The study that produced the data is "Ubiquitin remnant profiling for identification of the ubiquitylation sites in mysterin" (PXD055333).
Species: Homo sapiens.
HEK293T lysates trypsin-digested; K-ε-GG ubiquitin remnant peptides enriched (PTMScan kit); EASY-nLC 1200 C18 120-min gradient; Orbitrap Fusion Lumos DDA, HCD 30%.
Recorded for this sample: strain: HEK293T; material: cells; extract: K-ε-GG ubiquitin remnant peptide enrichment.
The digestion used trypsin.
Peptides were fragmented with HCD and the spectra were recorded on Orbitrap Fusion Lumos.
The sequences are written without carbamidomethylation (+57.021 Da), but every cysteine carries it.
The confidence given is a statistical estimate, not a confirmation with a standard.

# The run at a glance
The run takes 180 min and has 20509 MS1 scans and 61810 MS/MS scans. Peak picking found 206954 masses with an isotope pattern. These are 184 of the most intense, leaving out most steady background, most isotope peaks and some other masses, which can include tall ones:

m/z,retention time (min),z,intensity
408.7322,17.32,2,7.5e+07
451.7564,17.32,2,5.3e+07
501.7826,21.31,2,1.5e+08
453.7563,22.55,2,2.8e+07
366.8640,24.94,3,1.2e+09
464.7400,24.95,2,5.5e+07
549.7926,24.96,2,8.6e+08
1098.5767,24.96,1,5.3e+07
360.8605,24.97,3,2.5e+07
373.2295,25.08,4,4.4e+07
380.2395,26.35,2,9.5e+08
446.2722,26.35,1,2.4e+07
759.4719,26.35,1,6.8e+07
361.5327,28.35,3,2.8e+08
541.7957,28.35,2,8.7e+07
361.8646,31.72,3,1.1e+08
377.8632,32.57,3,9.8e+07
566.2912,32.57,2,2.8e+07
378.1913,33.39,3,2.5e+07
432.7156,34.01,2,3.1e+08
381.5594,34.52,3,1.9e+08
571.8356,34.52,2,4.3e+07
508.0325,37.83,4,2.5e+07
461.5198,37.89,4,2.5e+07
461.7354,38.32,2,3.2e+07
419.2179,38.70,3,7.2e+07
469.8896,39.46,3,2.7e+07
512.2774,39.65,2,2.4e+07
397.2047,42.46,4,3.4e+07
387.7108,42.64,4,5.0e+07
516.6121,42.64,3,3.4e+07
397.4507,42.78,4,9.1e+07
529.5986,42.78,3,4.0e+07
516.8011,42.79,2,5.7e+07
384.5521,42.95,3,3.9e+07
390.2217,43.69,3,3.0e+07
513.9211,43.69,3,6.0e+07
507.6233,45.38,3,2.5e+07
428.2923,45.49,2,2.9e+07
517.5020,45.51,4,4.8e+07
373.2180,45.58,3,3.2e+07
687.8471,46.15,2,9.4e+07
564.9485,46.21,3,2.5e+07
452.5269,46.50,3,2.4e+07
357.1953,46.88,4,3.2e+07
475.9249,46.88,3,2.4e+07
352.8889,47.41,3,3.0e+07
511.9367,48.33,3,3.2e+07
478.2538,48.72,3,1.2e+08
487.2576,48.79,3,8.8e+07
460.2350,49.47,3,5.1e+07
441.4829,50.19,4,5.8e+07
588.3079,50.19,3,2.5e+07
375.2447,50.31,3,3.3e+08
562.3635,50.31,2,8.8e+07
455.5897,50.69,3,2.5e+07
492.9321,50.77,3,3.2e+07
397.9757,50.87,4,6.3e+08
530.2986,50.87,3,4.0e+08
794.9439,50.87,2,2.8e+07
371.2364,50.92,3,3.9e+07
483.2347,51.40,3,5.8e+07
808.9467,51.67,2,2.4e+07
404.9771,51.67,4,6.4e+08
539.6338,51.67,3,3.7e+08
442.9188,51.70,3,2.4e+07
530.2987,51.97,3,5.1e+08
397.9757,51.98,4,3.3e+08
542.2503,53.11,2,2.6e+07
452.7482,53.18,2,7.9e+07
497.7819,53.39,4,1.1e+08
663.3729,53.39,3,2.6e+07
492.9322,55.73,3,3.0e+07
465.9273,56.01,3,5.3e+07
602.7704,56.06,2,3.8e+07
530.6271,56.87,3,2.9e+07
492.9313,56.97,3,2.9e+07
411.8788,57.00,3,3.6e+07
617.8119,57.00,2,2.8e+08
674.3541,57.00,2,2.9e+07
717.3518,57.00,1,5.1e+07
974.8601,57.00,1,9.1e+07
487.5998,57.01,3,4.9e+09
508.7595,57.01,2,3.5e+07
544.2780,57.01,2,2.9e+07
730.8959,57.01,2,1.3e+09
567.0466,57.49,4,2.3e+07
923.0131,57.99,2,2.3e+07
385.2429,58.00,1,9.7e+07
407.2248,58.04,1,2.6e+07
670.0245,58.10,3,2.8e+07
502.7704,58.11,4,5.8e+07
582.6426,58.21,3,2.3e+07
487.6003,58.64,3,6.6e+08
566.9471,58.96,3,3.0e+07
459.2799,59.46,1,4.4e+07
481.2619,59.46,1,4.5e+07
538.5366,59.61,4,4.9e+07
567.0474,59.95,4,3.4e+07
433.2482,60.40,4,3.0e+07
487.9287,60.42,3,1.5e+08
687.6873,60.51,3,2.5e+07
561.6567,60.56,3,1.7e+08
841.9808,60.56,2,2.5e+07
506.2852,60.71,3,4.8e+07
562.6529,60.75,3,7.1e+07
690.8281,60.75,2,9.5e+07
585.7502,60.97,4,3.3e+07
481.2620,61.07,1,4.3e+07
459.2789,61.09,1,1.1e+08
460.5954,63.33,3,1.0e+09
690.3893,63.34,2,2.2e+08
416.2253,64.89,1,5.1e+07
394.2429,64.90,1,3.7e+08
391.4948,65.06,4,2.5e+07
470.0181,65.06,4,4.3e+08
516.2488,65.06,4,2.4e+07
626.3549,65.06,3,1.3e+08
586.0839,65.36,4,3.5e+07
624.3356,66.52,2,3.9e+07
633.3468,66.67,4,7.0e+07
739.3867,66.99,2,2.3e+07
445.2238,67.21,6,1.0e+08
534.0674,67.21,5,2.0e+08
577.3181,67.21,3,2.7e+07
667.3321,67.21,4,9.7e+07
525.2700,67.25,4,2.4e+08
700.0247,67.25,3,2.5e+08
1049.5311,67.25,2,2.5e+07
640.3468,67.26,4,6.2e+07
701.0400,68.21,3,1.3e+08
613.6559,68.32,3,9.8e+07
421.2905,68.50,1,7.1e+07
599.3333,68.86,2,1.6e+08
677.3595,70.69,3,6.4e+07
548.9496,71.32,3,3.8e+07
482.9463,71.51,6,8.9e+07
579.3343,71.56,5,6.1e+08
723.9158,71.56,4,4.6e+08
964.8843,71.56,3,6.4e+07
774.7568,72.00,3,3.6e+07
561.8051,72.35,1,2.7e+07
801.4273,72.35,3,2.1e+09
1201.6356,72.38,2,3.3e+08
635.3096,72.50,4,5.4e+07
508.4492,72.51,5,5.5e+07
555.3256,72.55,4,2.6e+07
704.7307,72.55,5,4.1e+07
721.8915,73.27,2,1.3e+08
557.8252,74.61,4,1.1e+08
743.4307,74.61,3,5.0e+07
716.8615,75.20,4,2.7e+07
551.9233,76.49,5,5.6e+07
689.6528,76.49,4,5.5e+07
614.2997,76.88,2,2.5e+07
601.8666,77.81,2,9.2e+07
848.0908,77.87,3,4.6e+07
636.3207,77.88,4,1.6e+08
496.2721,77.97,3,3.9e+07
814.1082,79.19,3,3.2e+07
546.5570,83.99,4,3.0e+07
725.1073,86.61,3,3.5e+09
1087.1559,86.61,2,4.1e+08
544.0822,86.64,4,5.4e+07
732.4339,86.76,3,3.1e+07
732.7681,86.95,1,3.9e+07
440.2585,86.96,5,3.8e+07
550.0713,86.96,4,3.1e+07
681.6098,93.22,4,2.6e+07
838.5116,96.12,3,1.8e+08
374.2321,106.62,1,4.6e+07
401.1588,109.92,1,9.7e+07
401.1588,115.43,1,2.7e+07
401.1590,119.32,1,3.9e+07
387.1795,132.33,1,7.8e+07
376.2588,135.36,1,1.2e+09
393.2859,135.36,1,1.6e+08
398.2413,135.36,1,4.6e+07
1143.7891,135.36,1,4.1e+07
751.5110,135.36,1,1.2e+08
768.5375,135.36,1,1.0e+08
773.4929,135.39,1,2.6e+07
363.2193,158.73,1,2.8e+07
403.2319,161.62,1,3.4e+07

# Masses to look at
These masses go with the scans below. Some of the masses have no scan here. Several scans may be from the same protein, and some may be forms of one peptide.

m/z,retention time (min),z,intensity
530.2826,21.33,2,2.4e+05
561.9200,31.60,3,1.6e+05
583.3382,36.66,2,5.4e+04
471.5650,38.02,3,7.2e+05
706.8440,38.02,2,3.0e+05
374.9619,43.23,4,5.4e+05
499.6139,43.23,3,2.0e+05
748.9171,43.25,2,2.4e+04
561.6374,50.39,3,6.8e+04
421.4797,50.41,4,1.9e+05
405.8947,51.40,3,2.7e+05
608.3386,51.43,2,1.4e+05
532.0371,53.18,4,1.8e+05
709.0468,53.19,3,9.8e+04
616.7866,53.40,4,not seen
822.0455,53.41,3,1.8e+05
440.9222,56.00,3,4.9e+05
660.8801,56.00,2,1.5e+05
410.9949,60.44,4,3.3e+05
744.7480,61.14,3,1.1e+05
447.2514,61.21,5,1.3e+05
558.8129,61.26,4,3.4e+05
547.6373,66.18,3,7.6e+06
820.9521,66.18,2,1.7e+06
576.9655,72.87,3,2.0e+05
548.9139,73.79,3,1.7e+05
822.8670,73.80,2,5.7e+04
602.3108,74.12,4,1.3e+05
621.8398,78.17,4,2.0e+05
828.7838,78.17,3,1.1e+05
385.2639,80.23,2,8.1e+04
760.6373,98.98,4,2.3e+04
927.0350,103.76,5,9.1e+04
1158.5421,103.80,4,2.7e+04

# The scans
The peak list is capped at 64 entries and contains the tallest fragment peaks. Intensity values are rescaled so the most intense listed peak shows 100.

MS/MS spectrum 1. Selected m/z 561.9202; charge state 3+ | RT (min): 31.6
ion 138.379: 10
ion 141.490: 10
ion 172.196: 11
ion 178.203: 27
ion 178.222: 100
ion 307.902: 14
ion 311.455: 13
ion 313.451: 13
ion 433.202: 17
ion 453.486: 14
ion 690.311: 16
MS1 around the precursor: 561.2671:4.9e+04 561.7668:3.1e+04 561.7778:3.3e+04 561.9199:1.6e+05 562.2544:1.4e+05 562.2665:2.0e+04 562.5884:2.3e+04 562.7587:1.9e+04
Interpreted peaks:
433.202,y3
690.311,y5
First choice: K(gg)SKEEYDQEEER
Certainty: tentative
Alternative assignments: KSK(gg)EEYDQEEER - speculative
The doubt is over which residue is modified.

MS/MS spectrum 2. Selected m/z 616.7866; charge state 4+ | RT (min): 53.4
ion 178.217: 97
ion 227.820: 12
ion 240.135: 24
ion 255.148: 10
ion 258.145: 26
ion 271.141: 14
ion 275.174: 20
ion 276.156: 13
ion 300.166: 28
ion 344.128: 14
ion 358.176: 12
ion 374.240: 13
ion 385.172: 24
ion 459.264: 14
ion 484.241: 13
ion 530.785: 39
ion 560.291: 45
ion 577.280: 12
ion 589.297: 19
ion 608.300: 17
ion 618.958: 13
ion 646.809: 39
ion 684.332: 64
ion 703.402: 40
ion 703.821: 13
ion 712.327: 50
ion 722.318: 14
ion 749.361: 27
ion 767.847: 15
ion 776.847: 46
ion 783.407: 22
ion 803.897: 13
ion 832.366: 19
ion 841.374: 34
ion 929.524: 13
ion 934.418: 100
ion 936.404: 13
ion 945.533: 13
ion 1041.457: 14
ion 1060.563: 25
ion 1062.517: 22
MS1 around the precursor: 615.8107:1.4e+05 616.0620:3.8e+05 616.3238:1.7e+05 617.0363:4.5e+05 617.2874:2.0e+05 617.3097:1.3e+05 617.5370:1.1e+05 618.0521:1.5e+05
Interpreted peaks:
934.418,y8
684.332,b6
712.327,y12++
776.847,y13++
646.809,y11++
841.374,y14++
300.166,b2
258.145,y2-H2O
385.172,int. PTGE
1062.517,y9
783.407,b7
832.366,y14-H2O++
767.847,y13-H2O++
722.318,y19+++
703.821,y12-NH3++
276.156,y2
484.241,int. EKPE
577.280,y5
First choice: GK(gg)PTGEVEEMTEKPEMTAEEK
Certainty: firm

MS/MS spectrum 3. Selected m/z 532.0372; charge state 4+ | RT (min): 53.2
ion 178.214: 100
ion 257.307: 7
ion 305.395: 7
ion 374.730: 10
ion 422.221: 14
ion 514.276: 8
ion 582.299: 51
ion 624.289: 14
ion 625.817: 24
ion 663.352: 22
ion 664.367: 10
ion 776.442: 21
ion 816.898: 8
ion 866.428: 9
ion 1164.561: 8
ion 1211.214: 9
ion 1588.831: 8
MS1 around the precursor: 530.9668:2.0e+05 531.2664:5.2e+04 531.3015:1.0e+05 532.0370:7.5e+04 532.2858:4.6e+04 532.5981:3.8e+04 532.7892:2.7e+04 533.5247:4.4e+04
Interpreted peaks:
582.299,y10++
625.817,y11++
663.352,b7
776.442,b8
624.289,y6
422.221,y4
866.428,y7
First choice: LNHVAAGLVSPSLK(gg)SDTSSK
Certainty: good

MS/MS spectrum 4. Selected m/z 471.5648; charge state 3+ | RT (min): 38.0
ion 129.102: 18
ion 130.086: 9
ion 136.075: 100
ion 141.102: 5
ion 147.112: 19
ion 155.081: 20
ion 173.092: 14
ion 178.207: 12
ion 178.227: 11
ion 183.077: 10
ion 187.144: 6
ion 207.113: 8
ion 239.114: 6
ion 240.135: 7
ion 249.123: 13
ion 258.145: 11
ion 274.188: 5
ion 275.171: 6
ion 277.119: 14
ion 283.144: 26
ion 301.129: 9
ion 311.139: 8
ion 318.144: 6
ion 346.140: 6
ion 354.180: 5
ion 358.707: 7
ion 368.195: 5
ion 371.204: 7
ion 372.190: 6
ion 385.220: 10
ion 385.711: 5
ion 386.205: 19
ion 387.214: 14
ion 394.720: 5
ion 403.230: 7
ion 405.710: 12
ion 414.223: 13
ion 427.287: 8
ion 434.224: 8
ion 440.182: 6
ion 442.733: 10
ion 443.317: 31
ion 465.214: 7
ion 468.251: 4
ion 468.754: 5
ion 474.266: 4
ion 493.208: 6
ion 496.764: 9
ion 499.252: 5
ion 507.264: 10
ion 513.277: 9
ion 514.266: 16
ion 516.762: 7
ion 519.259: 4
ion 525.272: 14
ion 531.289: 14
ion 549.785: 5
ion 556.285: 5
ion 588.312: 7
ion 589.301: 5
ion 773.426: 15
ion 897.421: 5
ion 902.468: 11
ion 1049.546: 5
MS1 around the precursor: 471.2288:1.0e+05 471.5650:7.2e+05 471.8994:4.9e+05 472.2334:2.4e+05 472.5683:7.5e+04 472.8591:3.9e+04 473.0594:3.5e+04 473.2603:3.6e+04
Interpreted peaks:
136.075,Imm-Y
283.144,int. YF-CO
386.205,y3-NH3
147.112,y1
129.102,y1-H2O
514.266,y4-NH3
773.426,y5
525.272,y7++
387.214,y5++
531.289,y4
277.119,int. FE
173.092,a2
249.123,int. FE-CO
258.145,y2-NH3
902.468,y6
183.077,b2-H2O
442.733,y6-H2O++
385.220,y3-H2O
130.086,y1-NH3
513.277,y4-H2O
311.139,int. YF
403.230,y3
371.204,int. K(gg)Q
516.762,y7-NH3++
275.171,y2
346.140,b3-H2O
372.190,int. EK(gg)
440.182,int. YFE
493.208,b4-H2O
1049.546,y7
519.259,int. FEK(gg)
First choice: EAYFEK(gg)QQQK
Certainty: firm

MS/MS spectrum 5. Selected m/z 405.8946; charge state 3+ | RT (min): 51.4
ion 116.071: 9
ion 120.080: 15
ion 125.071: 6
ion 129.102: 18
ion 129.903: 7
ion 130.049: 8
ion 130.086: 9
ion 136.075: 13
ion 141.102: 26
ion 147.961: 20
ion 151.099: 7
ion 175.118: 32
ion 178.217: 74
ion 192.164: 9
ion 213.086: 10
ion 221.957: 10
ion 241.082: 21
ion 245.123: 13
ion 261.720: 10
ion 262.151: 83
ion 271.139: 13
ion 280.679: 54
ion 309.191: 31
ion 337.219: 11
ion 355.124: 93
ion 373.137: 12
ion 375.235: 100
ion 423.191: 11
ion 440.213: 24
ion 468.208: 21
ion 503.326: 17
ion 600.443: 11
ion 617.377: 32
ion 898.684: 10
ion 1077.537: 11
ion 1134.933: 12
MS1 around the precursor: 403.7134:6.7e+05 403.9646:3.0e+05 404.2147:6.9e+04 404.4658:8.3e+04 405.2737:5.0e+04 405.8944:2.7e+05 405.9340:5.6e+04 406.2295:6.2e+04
Interpreted peaks:
375.235,y3
355.124,b3-H2O
262.151,y2
175.118,y1
617.377,y4
309.191,y4++
468.208,b4-H2O
241.082,b2-H2O
245.123,y2-NH3
373.137,b3
First choice: EENLLK(gg)ISR
Certainty: firm

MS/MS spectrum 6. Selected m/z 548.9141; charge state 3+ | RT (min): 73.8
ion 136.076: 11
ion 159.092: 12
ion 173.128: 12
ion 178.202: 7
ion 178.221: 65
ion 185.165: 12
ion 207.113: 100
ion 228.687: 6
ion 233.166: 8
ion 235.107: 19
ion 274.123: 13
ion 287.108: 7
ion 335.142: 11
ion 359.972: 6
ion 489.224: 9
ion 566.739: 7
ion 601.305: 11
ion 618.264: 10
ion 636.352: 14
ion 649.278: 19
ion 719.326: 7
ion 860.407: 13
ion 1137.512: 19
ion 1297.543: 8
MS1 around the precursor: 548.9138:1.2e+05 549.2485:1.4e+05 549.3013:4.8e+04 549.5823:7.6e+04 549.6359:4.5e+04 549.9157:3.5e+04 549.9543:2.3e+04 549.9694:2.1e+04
Interpreted peaks:
207.113,a2
1137.512,y7
649.278,y8++
235.107,b2
860.407,y5
274.123,int. IC
159.092,Imm-W
136.076,Imm-Y
618.264,y4
489.224,y3
1297.543,y8
First choice: SFICNYK(gg)EHWF
Certainty: firm

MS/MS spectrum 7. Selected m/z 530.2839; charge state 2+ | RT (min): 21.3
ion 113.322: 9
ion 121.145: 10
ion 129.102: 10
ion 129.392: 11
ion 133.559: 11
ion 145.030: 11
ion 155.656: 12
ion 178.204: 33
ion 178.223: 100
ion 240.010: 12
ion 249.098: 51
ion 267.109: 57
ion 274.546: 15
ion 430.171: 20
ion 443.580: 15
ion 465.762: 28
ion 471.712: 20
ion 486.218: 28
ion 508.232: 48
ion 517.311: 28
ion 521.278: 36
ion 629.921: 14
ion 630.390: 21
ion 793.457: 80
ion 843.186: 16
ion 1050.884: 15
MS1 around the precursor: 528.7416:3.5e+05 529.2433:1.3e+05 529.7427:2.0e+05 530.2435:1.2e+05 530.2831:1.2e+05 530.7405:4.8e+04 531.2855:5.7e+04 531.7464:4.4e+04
Interpreted peaks:
793.457,y5
267.109,b2
249.098,b2-H2O
521.278,prec-H2O++
517.311,y3
465.762,y6++
630.390,y4
430.171,b3
129.102,y1-H2O
First choice: EHYLK(gg)QK
Certainty: fair
Alternative assignments: EHYLKQK(gg) - speculative
The doubt is over which residue is modified.

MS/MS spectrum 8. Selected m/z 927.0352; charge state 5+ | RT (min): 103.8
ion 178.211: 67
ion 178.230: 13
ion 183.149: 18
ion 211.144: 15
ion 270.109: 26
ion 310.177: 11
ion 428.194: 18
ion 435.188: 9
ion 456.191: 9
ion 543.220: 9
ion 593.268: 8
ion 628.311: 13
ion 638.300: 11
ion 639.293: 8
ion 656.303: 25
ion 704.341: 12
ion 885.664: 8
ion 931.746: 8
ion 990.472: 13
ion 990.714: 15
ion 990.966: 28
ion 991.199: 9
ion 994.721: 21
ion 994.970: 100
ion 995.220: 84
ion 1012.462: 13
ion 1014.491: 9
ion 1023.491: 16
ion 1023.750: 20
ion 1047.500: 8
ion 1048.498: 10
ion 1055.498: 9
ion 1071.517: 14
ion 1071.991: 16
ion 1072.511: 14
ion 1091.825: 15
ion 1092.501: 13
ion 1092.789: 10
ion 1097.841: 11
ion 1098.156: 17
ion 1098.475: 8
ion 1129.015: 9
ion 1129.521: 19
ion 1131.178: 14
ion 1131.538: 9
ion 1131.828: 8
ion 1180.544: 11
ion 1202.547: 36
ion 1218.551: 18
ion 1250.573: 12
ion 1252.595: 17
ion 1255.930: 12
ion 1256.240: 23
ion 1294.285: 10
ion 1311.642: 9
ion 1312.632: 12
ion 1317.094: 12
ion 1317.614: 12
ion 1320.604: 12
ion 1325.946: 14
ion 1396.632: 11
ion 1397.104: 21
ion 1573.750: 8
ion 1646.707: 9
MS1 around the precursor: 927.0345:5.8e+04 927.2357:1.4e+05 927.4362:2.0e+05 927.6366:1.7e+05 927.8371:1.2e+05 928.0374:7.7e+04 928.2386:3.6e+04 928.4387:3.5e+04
Interpreted peaks:
1202.547,y19++
270.109,b3
656.303,b6
1129.521,y18++ M+1
428.194,a4
1071.517,y17++
1325.946,y31+++
628.311,a6
1255.930,y29+++
704.341,y5
1396.632,y22++
638.300,b6-H2O
310.177,y2
1097.841,y25+++
1048.498,y8 M+1
456.191,b4
543.220,b5
1311.642,y10
1129.015,y18++
1047.500,y8
First choice: GPDWSIPILDFVEQK(gg)CEVFDDEEESKLTYTEIHQEYK
Certainty: good

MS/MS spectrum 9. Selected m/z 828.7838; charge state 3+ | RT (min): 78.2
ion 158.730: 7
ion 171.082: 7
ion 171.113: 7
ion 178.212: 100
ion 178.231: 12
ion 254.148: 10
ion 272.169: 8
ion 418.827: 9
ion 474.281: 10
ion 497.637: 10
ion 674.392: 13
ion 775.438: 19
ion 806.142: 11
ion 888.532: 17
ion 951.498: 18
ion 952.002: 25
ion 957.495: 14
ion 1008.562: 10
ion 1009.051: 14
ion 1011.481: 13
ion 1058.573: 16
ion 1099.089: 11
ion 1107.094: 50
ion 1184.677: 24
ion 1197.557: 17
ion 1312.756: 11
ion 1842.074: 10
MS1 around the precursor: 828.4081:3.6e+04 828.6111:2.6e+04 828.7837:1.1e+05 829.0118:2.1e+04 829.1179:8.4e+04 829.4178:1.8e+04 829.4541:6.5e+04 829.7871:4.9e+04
Interpreted peaks:
1107.094,y19++
952.002,y16++ M+1
1184.677,y10
775.438,y6
951.498,y16++
888.532,y7
1058.573,y18++
674.392,y5
1312.756,y11
254.148,b3-H2O
474.281,y3
First choice: ASLPTLGFTHFQPAQLTTVGK(gg)R
Certainty: good

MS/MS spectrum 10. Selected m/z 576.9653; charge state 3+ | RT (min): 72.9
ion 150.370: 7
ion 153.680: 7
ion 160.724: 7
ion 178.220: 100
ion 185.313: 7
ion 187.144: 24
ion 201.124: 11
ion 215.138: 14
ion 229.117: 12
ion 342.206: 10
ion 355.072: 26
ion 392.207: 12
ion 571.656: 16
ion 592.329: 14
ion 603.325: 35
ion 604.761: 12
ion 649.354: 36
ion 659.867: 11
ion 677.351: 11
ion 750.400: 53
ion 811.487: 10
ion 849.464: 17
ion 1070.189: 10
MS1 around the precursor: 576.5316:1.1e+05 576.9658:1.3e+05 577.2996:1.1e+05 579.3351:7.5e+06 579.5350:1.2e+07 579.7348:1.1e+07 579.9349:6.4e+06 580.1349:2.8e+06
Interpreted peaks:
750.400,y8
649.354,y7
849.464,y9
592.329,y6
392.207,y4
229.117,b2
201.124,a2
First choice: LDDFFK(gg)VTGSLSSAK
Certainty: good

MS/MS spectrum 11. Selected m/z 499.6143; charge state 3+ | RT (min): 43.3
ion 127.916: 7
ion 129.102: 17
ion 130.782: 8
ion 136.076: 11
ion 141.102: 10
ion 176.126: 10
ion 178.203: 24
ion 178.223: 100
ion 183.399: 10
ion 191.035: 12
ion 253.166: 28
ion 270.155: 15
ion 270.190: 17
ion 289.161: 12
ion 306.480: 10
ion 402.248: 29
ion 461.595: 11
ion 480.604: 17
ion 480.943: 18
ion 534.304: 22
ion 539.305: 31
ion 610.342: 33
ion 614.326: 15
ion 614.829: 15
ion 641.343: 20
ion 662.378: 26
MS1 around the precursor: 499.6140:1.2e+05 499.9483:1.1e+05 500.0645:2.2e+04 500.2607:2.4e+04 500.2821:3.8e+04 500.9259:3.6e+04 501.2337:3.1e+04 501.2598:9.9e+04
Interpreted peaks:
610.342,y5
539.305,y4
402.248,y3
253.166,b2-NH3
270.190,b2
270.155,y4++
614.829,y9++ M+1
614.326,y9++
289.161,y2
First choice: IRPFMK(gg)AHLNR
Certainty: firm

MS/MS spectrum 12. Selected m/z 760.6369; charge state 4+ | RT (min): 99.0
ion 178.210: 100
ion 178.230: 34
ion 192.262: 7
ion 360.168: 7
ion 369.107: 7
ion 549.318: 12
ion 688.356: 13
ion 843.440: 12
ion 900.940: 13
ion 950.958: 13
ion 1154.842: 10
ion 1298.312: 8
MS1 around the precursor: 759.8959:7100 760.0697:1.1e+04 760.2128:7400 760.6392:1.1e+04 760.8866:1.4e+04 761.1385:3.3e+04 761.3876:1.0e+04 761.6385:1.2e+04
Interpreted peaks:
688.356,y10++
900.940,y13++
843.440,y12++
549.318,y8++
First choice: FSPPILQLDEVDFYYDPK(gg)HVIFSR
Certainty: tentative

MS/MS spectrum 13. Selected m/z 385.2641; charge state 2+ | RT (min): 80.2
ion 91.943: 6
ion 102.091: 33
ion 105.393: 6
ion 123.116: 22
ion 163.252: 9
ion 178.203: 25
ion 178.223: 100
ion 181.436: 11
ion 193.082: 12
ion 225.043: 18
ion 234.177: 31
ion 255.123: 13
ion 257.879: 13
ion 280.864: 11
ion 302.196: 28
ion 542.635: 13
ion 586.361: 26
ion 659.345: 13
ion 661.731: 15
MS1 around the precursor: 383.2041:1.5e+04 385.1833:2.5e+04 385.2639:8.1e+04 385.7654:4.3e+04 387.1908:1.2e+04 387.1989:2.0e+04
Interpreted peaks: no ion series assigned
First choice: no reliable match

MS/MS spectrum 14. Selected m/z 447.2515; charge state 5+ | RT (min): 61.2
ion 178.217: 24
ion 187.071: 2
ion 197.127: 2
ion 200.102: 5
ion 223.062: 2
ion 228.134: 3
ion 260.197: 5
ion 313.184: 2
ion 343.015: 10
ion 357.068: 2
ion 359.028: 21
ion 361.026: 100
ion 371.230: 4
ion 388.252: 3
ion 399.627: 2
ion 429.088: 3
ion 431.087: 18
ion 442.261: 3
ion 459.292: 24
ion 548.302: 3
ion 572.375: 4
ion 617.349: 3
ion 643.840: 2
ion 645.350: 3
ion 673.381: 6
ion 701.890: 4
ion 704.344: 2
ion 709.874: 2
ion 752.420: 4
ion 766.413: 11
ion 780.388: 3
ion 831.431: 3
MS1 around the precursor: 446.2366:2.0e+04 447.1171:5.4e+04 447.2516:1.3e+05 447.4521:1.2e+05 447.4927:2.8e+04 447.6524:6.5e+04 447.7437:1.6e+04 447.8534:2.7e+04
Interpreted peaks:
459.292,y4
766.413,b12++
673.381,b10++
260.197,y2
572.375,y5
701.890,b11++
371.230,y3-NH3
228.134,b2
780.388,b6
388.252,y3
442.261,y4-NH3
313.184,int. LAQ
First choice: VQQMHRPK(gg)LIGEELAQLK
Certainty: firm

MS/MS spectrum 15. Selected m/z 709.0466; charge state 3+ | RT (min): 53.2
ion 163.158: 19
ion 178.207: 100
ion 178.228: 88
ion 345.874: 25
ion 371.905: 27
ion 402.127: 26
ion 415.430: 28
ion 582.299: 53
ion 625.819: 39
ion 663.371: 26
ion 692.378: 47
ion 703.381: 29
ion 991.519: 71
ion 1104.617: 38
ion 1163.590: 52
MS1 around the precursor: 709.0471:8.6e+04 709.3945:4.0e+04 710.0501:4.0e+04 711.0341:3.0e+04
Interpreted peaks:
582.299,y10++
1163.590,y10
625.819,y11++
703.381,prec-NH3+++
First choice: LNHVAAGLVSPSLKSDTSSK(gg)
Certainty: tentative
Alternative assignments: LNHVAAGLVSPSLK(gg)SDTSSK - speculative
The doubt is over which residue is modified.

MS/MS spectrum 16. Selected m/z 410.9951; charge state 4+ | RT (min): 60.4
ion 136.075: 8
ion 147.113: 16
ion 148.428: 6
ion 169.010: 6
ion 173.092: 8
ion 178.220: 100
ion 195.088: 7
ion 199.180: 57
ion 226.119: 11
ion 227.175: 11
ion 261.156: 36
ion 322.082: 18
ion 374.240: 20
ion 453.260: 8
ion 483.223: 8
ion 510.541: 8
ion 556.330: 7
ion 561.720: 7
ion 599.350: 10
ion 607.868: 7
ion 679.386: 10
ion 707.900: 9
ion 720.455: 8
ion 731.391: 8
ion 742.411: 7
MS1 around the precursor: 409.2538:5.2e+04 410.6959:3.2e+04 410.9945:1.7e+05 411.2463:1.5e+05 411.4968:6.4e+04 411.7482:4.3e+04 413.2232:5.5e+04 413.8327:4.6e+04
Interpreted peaks:
199.180,a2
261.156,y2
374.240,y3
147.113,y1
227.175,b2
599.350,y9-NH3++
707.900,y11++
731.391,y6
First choice: LLAEK(gg)LKEEVINK
Certainty: tentative
Alternative assignments: LLAEKLK(gg)EEVINK - tentative
The doubt is over which residue is modified.

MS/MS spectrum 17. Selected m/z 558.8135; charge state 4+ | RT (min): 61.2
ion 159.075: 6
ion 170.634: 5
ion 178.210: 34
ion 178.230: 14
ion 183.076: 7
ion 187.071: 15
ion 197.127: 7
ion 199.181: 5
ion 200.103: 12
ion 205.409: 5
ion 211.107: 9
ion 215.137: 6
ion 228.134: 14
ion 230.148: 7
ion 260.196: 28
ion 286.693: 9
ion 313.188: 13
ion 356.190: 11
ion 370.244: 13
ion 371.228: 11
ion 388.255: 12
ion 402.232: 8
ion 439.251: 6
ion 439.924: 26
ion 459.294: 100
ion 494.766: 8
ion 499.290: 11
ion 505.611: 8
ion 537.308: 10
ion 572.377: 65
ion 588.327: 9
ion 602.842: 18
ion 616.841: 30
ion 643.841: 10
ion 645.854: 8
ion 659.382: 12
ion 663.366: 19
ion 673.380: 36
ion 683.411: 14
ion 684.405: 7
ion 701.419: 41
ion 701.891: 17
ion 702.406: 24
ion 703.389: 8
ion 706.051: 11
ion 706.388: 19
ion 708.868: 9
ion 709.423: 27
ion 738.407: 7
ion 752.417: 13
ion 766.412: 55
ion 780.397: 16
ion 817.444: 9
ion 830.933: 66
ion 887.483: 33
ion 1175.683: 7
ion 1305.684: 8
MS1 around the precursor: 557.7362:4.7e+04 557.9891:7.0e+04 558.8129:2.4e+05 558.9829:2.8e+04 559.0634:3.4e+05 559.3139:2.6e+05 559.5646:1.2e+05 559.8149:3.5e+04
The same neutral mass as scan 14, at another charge and at about the same time. Recurring here: that scan's b6, b10++, b11++, b12++, y2, y3, y4 and y5.
Interpreted peaks:
459.294,y4
830.933,b13++
572.377,y5
766.412,b12++
701.419,y6
673.380,b10++
887.483,y8
616.841,b9++
260.196,y2
701.891,b11++
780.397,b6
187.071,int. GE
683.411,y6-H2O
228.134,b2
370.244,y3-H2O
313.188,int. LAQ
388.255,y3
200.103,int. AQ
371.228,y3-NH3
356.190,b3
286.693,y5++
211.107,b2-NH3
230.148,y4++
159.075,int. GE-CO
First choice: VQQMHRPK(gg)LIGEELAQLK
Certainty: firm

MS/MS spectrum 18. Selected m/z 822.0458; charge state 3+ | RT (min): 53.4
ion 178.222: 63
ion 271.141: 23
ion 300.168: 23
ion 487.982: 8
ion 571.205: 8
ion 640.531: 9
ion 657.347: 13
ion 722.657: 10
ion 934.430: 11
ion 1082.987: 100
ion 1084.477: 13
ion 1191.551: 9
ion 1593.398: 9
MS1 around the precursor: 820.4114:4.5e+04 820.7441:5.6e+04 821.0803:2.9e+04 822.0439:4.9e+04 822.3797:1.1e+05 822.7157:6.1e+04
Interpreted peaks:
1082.987,y19++
300.168,b2
934.430,y8
1191.551,y10
First choice: GK(gg)PTGEVEEMTEKPEMTAEEK
Certainty: tentative

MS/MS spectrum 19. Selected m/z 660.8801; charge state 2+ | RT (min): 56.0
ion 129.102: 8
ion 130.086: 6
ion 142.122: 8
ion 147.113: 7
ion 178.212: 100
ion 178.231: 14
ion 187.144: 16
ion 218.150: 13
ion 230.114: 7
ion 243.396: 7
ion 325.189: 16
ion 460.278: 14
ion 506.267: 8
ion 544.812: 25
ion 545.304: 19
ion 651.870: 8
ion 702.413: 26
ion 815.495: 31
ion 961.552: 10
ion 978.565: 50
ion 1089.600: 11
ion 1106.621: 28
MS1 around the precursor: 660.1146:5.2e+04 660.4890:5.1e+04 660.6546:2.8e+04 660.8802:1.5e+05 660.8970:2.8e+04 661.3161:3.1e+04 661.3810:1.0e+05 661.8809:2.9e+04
Interpreted peaks:
978.565,y7
815.495,y6
1106.621,y8
702.413,y5
544.812,y8-H2O++
545.304,y8-NH3++
187.144,a2
325.189,b3-H2O
460.278,y4
218.150,y2
1089.600,y8-NH3
651.870,prec-H2O++
506.267,b4
129.102,y1-H2O
230.114,int. TQ
147.113,y1
130.086,y1-NH3
First choice: LTQYLK(gg)EIAK
Certainty: firm

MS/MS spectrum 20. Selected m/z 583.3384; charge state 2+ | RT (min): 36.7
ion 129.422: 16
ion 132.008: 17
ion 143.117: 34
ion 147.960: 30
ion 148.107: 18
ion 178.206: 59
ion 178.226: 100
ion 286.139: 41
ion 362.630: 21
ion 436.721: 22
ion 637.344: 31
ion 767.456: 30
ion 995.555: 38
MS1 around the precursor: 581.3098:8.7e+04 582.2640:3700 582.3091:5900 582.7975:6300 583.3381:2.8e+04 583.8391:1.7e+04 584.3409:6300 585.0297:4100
Interpreted peaks:
286.139,b3
995.555,y7
143.117,a2
637.344,y4-NH3
767.456,y5
First choice: AVDLIQK(gg)HK
Certainty: fair
Alternative assignments: AVDLIQKHK(gg) - speculative
The doubt is over which residue is modified.

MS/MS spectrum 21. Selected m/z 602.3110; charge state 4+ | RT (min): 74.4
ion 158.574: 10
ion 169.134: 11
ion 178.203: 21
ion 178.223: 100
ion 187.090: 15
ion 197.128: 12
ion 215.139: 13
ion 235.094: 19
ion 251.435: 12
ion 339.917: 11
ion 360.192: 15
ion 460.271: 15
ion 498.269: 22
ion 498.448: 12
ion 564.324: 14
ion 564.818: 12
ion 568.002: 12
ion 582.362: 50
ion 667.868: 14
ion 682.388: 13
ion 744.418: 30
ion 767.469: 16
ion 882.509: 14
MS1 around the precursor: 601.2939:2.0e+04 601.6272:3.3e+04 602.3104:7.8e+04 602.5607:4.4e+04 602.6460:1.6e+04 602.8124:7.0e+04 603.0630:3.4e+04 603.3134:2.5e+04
Interpreted peaks:
582.362,y5
744.418,y13++
235.094,a2
767.469,y7
360.192,int. PVY
882.509,y8
564.818,y10++
First choice: MMEN(deam)GIK(gg)PVYVFDGKPPQLK
Certainty: good

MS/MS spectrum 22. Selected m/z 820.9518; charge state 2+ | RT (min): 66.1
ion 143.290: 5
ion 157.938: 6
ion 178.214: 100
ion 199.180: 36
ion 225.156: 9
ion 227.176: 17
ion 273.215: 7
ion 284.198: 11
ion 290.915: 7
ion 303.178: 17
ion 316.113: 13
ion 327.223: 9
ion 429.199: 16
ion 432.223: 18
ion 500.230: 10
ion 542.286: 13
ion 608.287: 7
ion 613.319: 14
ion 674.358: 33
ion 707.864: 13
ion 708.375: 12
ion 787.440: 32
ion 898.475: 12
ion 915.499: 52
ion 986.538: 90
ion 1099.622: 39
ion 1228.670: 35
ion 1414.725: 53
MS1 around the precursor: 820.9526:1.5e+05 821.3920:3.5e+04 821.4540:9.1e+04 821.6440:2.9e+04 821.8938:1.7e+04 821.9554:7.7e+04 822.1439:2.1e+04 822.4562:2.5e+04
Interpreted peaks:
986.538,y7
1414.725,y11
915.499,y6
1099.622,y8
199.180,a2
1228.670,y9
674.358,y4
787.440,y5
432.223,y3
227.176,b2
303.178,y2
429.199,int. IGEE
316.113,int. GEE
542.286,b5
707.864,y11++
898.475,y6-NH3
284.198,b3
First choice: LIGEELAQLK(gg)EQR
Certainty: firm

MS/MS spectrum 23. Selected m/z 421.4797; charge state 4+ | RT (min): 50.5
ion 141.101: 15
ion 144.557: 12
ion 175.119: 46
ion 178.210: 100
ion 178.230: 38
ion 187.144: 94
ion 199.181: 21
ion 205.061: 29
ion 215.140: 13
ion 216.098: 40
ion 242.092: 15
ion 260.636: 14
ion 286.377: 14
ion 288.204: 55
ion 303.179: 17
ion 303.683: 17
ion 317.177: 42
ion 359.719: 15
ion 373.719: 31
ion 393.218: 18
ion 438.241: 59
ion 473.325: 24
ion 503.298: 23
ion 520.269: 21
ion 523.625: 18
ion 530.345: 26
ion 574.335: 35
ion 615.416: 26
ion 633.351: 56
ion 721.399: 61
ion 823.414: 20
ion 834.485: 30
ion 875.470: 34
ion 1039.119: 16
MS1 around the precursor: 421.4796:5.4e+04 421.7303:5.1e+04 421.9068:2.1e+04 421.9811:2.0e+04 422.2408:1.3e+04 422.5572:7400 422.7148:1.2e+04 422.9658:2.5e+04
Interpreted peaks:
438.241,b7++
633.351,b5
288.204,y2
175.119,y1
317.177,b5++
875.470,b7
373.719,b6++
530.345,y3
520.269,b4
260.636,b4++
First choice: HRPELIEYDK(gg)LR
Certainty: firm

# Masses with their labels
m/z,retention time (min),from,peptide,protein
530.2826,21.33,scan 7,EHYLK(gg)QK (site uncertain),CFAP36
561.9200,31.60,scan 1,K(gg)SKEEYDQEEER (only a guess),"CFAP36, if the peptide is right"
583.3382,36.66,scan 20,AVDLIQK(gg)HK (site uncertain),FEN1
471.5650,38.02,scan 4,EAYFEK(gg)QQQK,ATXN3
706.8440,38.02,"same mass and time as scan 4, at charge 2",EAYFEK(gg)QQQK,ATXN3
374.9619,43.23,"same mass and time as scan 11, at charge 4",IRPFMK(gg)AHLNR,UBLCP1
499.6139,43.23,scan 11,IRPFMK(gg)AHLNR,UBLCP1
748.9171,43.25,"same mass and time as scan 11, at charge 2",IRPFMK(gg)AHLNR,UBLCP1
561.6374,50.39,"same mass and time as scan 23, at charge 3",HRPELIEYDK(gg)LR,ACTN4
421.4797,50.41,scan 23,HRPELIEYDK(gg)LR,ACTN4
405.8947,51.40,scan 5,EENLLK(gg)ISR,UBLCP1
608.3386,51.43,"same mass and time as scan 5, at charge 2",EENLLK(gg)ISR,UBLCP1
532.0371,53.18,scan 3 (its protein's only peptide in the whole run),LNHVAAGLVSPSLK(gg)SDTSSK,SRSF11 (rests on one peptide)
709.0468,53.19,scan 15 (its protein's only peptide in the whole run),LNHVAAGLVSPSLKSDTSSK(gg) (uncertain),"SRSF11, if the peptide is right (rests on one peptide)"
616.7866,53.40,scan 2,GK(gg)PTGEVEEMTEKPEMTAEEK,CFAP36
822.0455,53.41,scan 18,GK(gg)PTGEVEEMTEKPEMTAEEK (uncertain),"CFAP36, if the peptide is right"
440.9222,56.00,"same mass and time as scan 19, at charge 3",LTQYLK(gg)EIAK,UBLCP1
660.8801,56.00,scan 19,LTQYLK(gg)EIAK,UBLCP1
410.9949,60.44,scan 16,LLAEK(gg)LKEEVINK (site uncertain),CFAP36
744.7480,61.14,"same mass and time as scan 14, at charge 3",VQQMHRPK(gg)LIGEELAQLK,ATXN3
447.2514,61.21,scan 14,VQQMHRPK(gg)LIGEELAQLK,ATXN3
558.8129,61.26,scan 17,VQQMHRPK(gg)LIGEELAQLK,ATXN3
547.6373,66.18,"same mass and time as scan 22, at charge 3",LIGEELAQLK(gg)EQR,ATXN3
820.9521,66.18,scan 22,LIGEELAQLK(gg)EQR,ATXN3
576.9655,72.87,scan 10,LDDFFK(gg)VTGSLSSAK,FEN1
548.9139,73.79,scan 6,SFICNYK(gg)EHWF,ATXN3
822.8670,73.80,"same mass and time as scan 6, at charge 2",SFICNYK(gg)EHWF,ATXN3
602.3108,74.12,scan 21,MMEN(deam)GIK(gg)PVYVFDGKPPQLK,FEN1
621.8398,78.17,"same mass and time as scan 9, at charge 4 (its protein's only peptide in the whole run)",ASLPTLGFTHFQPAQLTTVGK(gg)R,ADSL (rests on one peptide)
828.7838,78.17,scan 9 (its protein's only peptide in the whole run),ASLPTLGFTHFQPAQLTTVGK(gg)R,ADSL (rests on one peptide)
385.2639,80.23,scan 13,unknown,-
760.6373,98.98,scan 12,FSPPILQLDEVDFYYDPK(gg)HVIFSR (uncertain),"ABCF3, if the peptide is right"
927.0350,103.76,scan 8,GPDWSIPILDFVEQK(gg)CEVFDDEEESKLTYTEIHQEYK,CFAP36
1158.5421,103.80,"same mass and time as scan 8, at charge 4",GPDWSIPILDFVEQK(gg)CEVFDDEEESKLTYTEIHQEYK,CFAP36

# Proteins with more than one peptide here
- Scans 2, 7, 8 and 16: 4 peptides of Cilia- and flagella-associated protein 36 (CFAP36, Q96G28). These scans cover residues 22-58, 273-279, 302-322 and 330-342 of its 342 residues. Scans 1 and 18 may belong here too.
- Scans 4, 6, 14, 17 and 22: 4 peptides of Ataxin-3 (ATXN3, P54252). These scans cover residues 111-121, 183-203 and 286-295 of its 361 residues.
- Scans 5, 11 and 19: 3 peptides of Ubiquitin-like domain-containing CTD phosphatase 1 (UBLCP1, Q8WVY7). These scans cover residues 112-120, 268-278 and 287-296 of its 318 residues.
- Scans 10, 20 and 21: 3 peptides of Flap endonuclease 1 (FEN1, P39748). These scans cover residues 74-93, 246-254 and 340-354 of its 380 residues.